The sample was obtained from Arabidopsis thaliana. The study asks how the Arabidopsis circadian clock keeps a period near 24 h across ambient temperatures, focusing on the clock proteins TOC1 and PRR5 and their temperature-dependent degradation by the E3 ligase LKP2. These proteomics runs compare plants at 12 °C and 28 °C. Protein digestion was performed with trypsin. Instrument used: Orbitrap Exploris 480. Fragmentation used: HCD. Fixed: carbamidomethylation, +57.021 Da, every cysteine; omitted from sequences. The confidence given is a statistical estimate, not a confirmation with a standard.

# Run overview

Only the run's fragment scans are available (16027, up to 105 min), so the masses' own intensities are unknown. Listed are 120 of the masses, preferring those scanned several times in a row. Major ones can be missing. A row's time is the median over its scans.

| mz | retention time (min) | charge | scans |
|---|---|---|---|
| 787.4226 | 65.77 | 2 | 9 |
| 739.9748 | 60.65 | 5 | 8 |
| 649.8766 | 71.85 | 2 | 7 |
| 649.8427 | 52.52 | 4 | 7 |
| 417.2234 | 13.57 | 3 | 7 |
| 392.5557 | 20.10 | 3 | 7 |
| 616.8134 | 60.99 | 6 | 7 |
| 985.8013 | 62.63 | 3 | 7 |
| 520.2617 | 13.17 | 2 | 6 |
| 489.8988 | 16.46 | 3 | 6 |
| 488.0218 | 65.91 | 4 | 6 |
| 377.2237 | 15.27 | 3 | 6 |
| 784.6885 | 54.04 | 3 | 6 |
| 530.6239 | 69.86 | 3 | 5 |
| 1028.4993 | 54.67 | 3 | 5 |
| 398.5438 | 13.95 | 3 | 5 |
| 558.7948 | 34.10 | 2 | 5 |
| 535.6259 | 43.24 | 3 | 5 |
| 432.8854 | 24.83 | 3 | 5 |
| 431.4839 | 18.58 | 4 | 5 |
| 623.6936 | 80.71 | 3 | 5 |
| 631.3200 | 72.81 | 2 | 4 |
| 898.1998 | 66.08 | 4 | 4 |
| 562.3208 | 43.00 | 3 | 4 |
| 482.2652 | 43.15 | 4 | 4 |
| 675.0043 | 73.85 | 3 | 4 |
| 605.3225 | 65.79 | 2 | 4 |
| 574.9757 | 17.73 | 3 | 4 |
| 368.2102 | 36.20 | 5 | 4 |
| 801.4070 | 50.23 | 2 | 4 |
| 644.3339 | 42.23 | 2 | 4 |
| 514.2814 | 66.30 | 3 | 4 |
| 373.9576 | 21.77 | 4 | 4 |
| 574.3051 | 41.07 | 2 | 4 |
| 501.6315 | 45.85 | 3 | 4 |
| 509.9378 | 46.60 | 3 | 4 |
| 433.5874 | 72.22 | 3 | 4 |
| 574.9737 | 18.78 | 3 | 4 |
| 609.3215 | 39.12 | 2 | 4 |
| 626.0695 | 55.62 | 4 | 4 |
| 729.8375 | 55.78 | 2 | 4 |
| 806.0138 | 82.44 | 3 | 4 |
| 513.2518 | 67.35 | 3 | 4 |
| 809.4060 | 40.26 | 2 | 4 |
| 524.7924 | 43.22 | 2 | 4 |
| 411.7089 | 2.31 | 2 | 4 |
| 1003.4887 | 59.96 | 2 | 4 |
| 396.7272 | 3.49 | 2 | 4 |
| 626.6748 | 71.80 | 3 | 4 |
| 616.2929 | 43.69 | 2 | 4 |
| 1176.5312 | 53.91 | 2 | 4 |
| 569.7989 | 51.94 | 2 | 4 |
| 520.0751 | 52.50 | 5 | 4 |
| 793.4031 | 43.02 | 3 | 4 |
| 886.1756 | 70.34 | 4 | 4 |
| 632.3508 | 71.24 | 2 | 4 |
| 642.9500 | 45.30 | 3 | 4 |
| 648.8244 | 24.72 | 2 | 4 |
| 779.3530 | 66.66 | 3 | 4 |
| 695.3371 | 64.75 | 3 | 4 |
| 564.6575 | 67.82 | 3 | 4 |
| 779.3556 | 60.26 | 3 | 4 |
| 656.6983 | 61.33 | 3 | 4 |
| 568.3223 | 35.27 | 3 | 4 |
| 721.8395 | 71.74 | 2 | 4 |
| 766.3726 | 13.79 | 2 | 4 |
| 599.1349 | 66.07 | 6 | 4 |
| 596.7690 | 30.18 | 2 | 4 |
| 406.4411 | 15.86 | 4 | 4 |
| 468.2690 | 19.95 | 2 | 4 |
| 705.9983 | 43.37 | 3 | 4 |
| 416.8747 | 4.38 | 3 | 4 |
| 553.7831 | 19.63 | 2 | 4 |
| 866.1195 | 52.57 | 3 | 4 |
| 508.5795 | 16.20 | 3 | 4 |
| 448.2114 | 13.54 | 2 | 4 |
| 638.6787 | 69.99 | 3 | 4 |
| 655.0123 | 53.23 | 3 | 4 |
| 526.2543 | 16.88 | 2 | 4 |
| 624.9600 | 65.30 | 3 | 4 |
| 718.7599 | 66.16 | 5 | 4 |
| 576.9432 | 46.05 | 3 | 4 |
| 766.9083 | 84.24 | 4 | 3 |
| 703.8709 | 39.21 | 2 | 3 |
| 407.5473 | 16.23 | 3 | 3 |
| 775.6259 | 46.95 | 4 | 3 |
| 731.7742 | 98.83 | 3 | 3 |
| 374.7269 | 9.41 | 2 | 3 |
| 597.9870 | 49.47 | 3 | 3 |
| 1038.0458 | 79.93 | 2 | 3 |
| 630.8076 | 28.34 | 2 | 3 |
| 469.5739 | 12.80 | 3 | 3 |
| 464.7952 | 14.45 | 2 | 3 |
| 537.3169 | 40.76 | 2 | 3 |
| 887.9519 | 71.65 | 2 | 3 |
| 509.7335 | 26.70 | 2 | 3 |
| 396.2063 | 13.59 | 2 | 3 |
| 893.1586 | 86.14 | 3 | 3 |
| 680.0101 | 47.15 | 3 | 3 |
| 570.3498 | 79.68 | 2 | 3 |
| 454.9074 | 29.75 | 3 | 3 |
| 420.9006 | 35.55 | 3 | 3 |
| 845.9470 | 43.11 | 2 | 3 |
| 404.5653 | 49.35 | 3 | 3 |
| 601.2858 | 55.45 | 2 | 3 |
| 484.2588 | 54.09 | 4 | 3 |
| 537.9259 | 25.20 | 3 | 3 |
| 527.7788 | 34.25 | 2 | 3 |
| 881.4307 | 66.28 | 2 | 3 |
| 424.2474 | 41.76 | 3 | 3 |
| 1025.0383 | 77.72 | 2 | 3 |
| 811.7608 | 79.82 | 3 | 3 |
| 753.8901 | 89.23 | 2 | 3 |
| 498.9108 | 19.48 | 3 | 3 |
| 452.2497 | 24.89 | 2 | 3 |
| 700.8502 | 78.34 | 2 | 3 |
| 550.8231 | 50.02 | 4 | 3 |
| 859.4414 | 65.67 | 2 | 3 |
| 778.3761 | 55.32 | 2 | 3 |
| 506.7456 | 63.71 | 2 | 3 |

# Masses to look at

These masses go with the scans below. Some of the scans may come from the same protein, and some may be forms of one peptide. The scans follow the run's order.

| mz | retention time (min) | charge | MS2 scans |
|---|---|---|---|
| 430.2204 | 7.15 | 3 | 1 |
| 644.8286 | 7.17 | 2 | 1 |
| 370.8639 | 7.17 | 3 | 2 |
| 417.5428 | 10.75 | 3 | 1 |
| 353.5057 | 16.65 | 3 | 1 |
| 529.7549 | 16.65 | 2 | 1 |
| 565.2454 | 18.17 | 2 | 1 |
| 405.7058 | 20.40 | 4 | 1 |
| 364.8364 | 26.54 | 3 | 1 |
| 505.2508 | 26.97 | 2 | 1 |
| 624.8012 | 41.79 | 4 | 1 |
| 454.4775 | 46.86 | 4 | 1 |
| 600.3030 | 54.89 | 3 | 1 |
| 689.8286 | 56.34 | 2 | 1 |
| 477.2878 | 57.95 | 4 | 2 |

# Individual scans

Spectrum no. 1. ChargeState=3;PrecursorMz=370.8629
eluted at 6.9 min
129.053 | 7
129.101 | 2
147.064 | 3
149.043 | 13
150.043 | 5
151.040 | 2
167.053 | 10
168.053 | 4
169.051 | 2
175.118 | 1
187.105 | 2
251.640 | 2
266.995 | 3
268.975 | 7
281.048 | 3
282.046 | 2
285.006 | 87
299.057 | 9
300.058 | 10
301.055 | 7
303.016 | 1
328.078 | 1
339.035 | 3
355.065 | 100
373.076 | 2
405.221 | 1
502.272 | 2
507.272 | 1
Peptide: DVKEHPMVR
Probability correct: 0.90
Ion assignments: 187.105 [a2] | 251.640 [y4++] | 502.272 [y4] | 175.118 [y1] | 405.221 [y3]

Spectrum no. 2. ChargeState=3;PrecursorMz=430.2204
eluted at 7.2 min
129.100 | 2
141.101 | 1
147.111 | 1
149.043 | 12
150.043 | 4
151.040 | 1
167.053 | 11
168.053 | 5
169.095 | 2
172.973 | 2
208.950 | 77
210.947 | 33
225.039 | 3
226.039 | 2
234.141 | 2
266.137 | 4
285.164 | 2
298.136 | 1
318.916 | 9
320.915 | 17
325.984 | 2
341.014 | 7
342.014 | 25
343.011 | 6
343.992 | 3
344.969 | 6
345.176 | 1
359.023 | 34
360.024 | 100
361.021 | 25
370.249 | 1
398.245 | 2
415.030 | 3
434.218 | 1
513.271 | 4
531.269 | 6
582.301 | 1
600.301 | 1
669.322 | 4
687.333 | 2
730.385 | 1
Peptide: RGAIDSSAPAESK
Probability correct: 0.90
Ion assignments: 531.269 [y5] | 669.322 [b7-H2O] | 513.271 [b5] | 266.137 [y5++] | 687.333 [b7] | 129.100 [y1-H2O] | 398.245 [b4] | 285.164 [b3] | 234.141 [y2] | 345.176 [y7++] | 600.301 [b6] | 370.249 [a4] | 434.218 [y4] | 147.111 [y1]

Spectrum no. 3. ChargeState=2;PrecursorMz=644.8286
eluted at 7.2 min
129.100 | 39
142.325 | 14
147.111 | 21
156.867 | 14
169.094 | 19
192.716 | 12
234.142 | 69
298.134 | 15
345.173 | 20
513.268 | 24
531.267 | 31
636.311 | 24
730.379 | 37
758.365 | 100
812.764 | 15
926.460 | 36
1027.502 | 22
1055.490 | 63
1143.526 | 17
Same neutral mass as scan 2, in a different charge state and at about the same time. Recurring here: scan 2's b5, y1, y2, y5 and y7++.
Peptide: RGAIDSSAPAESK
Probability correct: 0.99
Ion assignments: 758.365 [b8] | 234.142 [y2] | 1055.490 [b11] | 129.100 [y1-H2O] | 926.460 [b10] | 531.267 [y5] | 513.268 [b5] | 636.311 [precursor-NH3++] | 1027.502 [a11] | 147.111 [y1] | 345.173 [y7++] | 169.094 [int AP] | 298.134 [int PAE]

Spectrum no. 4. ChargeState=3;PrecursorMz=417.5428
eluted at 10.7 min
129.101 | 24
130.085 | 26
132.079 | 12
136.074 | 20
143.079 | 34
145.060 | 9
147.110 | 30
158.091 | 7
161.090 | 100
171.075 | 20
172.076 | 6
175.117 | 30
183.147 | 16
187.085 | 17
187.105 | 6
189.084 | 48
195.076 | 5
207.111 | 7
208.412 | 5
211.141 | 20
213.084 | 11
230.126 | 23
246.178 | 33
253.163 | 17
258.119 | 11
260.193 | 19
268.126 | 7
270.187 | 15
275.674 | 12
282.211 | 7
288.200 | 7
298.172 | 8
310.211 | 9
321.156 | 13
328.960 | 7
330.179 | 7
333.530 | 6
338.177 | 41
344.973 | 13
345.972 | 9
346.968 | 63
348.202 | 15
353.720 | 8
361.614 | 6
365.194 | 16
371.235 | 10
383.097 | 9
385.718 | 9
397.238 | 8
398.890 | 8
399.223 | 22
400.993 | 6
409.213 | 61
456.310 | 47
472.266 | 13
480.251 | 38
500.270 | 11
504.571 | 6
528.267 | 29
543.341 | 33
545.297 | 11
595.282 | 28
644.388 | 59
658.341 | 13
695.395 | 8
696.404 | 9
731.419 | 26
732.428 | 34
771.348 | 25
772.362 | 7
Peptide: LREEQDAAYR
Probability correct: 0.99
Ion assignments: 409.213 [y3] | 338.177 [y2] | 480.251 [y4] | 175.117 [y1] | 528.267 [b4] | 595.282 [y5] | 771.348 [b6] | 399.223 [b3] | 136.074 [imm. Y] | 253.163 [b2-NH3] | 270.187 [b2] | 321.156 [y2-NH3] | 371.235 [a3] | 158.091 [y1-NH3]

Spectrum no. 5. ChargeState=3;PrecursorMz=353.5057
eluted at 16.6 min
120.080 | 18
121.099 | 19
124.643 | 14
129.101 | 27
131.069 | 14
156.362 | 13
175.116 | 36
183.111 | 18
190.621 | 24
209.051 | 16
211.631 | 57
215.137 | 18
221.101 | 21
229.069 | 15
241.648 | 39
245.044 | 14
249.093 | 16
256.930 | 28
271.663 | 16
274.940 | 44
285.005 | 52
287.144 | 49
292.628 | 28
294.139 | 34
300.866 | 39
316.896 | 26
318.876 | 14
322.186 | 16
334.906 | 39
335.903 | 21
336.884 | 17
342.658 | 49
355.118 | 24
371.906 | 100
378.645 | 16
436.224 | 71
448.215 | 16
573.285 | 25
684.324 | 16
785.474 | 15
Peptide: ENLEHNFR
Probability correct: 0.95
Ion assignments: 436.224 [y3] | 287.144 [y4++] | 342.658 [y5-H2O++] | 175.116 [y1] | 573.285 [y4] | 120.080 [imm. F] | 322.186 [y2] | 684.324 [y5-H2O]

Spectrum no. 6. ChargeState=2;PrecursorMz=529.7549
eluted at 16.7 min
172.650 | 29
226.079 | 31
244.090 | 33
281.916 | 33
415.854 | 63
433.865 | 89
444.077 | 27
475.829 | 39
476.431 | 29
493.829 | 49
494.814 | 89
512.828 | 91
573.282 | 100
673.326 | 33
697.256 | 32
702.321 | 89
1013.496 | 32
Peptide: ENLEHNFR
Probability correct: 0.90
Ion assignments: 573.282 [y4] | 702.321 [y5] | 244.090 [b2] | 226.079 [b2-H2O]

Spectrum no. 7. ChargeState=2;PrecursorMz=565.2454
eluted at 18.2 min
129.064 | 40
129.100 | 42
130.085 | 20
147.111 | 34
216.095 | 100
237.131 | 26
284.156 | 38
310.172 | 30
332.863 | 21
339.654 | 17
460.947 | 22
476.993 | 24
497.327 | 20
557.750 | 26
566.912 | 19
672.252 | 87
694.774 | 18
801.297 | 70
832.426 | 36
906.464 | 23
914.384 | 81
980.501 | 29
Peptide: TNLECDSYK
Probability correct: 0.99
Ion assignments: 216.095 [b2] | 672.252 [y5] | 914.384 [y7] | 801.297 [y6] | 129.100 [y1-H2O] | 147.111 [y1] | 310.172 [y2] | 130.085 [y1-NH3]

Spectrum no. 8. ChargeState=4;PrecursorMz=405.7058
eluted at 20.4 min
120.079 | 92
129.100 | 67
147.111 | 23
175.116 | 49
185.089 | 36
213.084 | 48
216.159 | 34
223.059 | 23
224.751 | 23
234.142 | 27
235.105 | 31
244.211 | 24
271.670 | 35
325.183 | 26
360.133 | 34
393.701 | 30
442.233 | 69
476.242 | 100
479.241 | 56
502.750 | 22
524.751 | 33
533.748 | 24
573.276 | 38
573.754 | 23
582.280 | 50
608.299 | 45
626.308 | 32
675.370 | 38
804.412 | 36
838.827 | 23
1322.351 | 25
Peptide: LGTANPDFEDEKKR
Probability correct: 0.90
Ion assignments: 476.242 [y7++] | 120.079 [imm. F] | 582.280 [y9++] | 175.116 [y1] | 213.084 [int PD] | 675.370 [y5] | 573.276 [y9-H2O++] | 804.412 [y6] | 185.089 [int PD-CO] | 271.670 [y4-H2O++] | 216.159 [y3++] | 524.751 [y8-H2O++] | 393.701 [y6-H2O++] | 325.183 [b4-H2O]

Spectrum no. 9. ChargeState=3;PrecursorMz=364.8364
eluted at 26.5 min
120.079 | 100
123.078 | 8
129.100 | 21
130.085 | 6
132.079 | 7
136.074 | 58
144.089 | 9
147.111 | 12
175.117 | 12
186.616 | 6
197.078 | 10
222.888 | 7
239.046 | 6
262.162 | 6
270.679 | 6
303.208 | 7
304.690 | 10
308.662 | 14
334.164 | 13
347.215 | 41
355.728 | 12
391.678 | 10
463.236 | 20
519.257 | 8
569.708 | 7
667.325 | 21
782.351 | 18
Peptide: FYDGFCKR
Probability correct: 0.99
Ion assignments: 120.079 [imm. F] | 136.074 [imm. Y] | 667.325 [y5] | 463.236 [y3] | 782.351 [y6] | 334.164 [y5++] | 175.117 [y1] | 391.678 [y6++] | 303.208 [y2]

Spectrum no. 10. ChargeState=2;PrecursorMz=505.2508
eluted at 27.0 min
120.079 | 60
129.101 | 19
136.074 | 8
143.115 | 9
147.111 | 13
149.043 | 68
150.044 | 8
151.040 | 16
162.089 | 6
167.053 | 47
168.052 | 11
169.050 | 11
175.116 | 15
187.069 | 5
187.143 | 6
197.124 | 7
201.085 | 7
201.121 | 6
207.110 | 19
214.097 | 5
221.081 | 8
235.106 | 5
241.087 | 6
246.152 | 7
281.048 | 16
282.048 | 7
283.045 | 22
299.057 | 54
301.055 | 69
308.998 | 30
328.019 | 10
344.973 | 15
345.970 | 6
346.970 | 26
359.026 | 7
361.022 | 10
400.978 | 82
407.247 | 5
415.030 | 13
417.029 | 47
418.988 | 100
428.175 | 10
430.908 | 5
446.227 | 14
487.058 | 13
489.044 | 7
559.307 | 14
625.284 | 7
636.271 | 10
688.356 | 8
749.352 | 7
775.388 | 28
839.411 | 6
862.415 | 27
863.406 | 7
Peptide: FSSEIAEAR
Probability correct: 0.99
Ion assignments: 120.079 [imm. F] | 775.388 [y7] | 862.415 [y8] | 207.110 [a2] | 175.116 [y1] | 446.227 [y4] | 559.307 [y5] | 688.356 [y6] | 246.152 [y2] | 235.106 [b2]

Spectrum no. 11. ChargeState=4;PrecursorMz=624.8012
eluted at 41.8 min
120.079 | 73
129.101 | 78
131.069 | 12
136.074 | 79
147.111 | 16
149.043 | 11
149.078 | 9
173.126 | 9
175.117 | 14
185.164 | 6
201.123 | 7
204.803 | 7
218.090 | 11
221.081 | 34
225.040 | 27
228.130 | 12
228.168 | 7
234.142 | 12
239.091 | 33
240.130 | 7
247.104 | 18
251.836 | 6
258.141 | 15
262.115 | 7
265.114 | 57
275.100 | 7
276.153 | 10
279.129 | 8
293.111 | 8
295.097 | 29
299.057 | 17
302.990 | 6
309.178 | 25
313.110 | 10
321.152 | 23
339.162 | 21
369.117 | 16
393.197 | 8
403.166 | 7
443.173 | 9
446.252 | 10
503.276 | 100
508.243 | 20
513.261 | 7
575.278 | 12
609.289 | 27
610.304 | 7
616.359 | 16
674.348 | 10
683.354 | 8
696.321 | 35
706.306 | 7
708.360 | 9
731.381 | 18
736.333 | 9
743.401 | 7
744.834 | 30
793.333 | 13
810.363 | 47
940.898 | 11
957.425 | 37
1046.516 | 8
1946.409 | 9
Peptide: VKAM[+15.9949]EVDEKPTEDYNDIGGLEK
Probability correct: 0.99
Ion assignments: 503.276 [y5] | 136.074 [imm. Y] | 129.101 [y1-H2O] | 744.834 [b13++] | 731.381 [y7] | 616.359 [y6] | 147.111 [y1] | 258.141 [y2-H2O] | 575.278 [b5] | 228.130 [int IGG] | 940.898 [b16++] | 276.153 [y2] | 446.252 [y4] | 674.348 [b6] | 443.173 [int PTED] | 736.333 [b13-NH3++] | 1046.516 [b9] | 228.168 [b2]
Probably mixed in: EYFNSTGFER (2+), giving 175.117 [y1] | 293.111 [b2] | 508.243 [y4] | 609.289 [y5] | 696.321 [y6] | 810.363 [y7] | 957.425 [y8]

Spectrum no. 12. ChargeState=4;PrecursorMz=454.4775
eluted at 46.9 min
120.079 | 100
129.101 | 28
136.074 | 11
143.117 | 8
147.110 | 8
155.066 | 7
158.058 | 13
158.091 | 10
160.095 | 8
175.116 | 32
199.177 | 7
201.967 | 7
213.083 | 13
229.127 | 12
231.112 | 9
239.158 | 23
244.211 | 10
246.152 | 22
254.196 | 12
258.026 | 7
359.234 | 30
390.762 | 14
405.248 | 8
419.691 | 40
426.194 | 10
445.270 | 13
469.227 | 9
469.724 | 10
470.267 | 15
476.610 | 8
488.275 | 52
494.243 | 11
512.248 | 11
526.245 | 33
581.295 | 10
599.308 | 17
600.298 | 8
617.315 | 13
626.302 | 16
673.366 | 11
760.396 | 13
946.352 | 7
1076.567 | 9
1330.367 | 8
Peptide: KM[+15.9949]NVHPDVNFEELAR
Probability correct: 0.99
Ion assignments: 120.079 [imm. F] | 488.275 [y4] | 419.691 [b7++] | 526.245 [b9++] | 175.116 [y1] | 359.234 [y3] | 246.152 [y2] | 599.308 [y5-H2O] | 626.302 [b5] | 470.267 [y4-H2O] | 213.083 [int PD] | 617.315 [y5] | 229.127 [y2-NH3] | 158.091 [y1-NH3] | 426.194 [int PDVN] | 469.227 [b8++]

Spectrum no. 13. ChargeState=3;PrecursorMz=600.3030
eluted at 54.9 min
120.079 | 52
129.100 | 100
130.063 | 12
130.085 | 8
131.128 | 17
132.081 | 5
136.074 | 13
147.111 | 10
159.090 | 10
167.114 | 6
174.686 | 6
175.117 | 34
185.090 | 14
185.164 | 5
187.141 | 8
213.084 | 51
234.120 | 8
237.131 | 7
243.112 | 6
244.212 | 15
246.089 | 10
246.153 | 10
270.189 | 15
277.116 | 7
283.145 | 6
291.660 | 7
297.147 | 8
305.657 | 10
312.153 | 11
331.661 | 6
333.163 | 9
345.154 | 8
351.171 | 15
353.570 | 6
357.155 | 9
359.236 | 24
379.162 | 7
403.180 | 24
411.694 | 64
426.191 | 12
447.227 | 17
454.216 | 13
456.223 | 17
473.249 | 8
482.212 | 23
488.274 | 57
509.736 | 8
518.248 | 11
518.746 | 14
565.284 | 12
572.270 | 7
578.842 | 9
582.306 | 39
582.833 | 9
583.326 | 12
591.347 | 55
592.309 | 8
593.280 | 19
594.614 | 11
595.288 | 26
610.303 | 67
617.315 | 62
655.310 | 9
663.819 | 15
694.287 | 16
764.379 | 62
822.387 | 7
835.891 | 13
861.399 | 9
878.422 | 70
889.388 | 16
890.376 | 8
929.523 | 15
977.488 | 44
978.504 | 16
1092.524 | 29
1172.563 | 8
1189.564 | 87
Relative to scan 12, the neutral mass is about 15.99 Da lighter. The peaks in common include scan 12's y1, y2, y3, y4 and y5. Moved by the same mass, divided by the ion's charge: that scan's b5 to 610.303, b7++ to 411.694, b9++ to 518.248.
Peptide: KMNVHPDVNFEELAR
Probability correct: 0.99
Ion assignments: 1189.564 [y10] | 878.422 [y7] | 610.303 [b5] | 411.694 [b7++] | 617.315 [y5] | 764.379 [y6] | 488.274 [y4] | 120.079 [imm. F] | 213.084 [int PD] | 977.488 [y8] | 582.306 [a5] | 175.117 [y1] | 1092.524 [y9] | 595.288 [y10++] | 403.180 [b7-NH3++] | 359.236 [y3] | 482.212 [int MNVH] | 593.280 [b5-NH3] | 456.223 [b4-NH3] | 663.819 [y11++] | 351.171 [int NVH] | 185.090 [int PD-CO] | 835.891 [y14++] | 426.191 [int PDVN] | 594.614 [precursor-NH3+++] | 312.153 [int PDV] | 518.248 [b9++] | 246.089 [int MN] | 305.657 [b5++] | 246.153 [y2] | 655.310 [y11-NH3++] | 861.399 [y7-NH3] | 357.155 [b3-NH3] | 345.154 [int MNV] | 473.249 [b4] | 1172.563 [y10-NH3] | 297.147 [b5-NH3++] | 509.736 [b9-NH3++] | 822.387 [b7] | 237.131 [b4++] | 277.116 [int FE] | 243.112 [b2-NH3]

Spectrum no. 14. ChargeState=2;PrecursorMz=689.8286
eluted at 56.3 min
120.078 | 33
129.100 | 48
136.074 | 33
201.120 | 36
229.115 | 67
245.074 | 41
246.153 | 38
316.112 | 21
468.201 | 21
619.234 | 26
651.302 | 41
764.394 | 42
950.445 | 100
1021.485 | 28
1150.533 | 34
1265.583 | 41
Peptide: IDEAGELFEEAR
Probability correct: 0.99
Ion assignments: 950.445 [y8] | 229.115 [b2] | 764.394 [y6] | 245.074 [int DE] | 651.302 [y5] | 246.153 [y2] | 201.120 [a2] | 1150.533 [y10] | 120.078 [imm. F] | 1021.485 [y9] | 316.112 [int DEA] | 468.201 [b5-H2O]

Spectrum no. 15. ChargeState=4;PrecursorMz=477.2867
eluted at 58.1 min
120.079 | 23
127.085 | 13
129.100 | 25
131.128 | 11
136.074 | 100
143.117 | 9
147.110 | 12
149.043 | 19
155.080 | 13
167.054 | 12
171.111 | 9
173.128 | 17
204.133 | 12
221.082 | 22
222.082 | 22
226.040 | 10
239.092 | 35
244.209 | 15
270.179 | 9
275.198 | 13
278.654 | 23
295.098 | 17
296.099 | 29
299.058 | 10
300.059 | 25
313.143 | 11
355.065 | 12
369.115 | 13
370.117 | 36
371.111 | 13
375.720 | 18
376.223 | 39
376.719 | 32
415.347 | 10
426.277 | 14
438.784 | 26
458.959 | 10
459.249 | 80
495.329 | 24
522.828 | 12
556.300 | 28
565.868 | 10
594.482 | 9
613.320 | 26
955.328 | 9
Peptide: LGVRPPKGVLLYGPPGTGK
Probability correct: 0.99
Ion assignments: 136.074 [imm. Y] | 459.249 [y5] | 556.300 [y6] | 613.320 [y7] | 129.100 [y1-H2O] | 278.654 [y6++] | 426.277 [b4] | 204.133 [y2] | 147.110 [y1] | 565.868 [b11++] | 143.117 [a2] | 171.111 [b2] | 270.179 [b3]

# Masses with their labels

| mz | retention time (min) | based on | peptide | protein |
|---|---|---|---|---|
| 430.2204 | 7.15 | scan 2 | RGAIDSSAPAESK | Uncharacterized protein T12C14_230 (Q9LZN7) |
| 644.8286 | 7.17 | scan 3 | RGAIDSSAPAESK | Uncharacterized protein T12C14_230 (Q9LZN7) |
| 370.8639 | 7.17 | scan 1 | DVKEHPMVR | Uncharacterized protein T12C14_230 (Q9LZN7) |
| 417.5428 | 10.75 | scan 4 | LREEQDAAYR | PUX10 |
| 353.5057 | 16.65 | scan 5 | ENLEHNFR | At2g31490 (Q9SIQ8) |
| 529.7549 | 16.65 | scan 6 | ENLEHNFR | At2g31490 (Q9SIQ8) |
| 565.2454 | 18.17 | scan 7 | TNLECDSYK | RPT5A |
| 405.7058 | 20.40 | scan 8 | LGTANPDFEDEKKR | KLCR1 |
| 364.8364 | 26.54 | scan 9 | FYDGFCKR | TPS7 |
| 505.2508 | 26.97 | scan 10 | FSSEIAEAR | RCD1 |
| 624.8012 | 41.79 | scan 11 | VKAM[+15.9949]EVDEKPTEDYNDIGGLEK | RPT5A (or a close relative) |
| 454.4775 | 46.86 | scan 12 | KM[+15.9949]NVHPDVNFEELAR | RPT5A |
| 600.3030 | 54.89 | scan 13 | KMNVHPDVNFEELAR | RPT5A |
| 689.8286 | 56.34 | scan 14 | IDEAGELFEEAR | KLCR1 |
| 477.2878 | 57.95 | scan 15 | LGVRPPKGVLLYGPPGTGK | RPT5A |

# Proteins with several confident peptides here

- Scans 1, 2 and 3: 2 peptides of Uncharacterized protein T12C14_230 (T12C14_230, Q9LZN7). These scans cover residues 185-197 and 281-289 of its 342 residues.
- Scans 7, 11, 12, 13 and 15: 4 peptides of 26S proteasome regulatory subunit 6A homolog A (RPT5A, Q9SEI2). These scans cover residues 46-54, 157-178, 200-218 and 357-371 of its 424 residues. 1 of the peptides could also come from a close relative.
- Scans 8 and 14: 2 peptides of Protein KINESIN LIGHT CHAIN-RELATED 1 (KLCR1, O81629). These scans cover residues 490-501 and 550-563 of its 609 residues.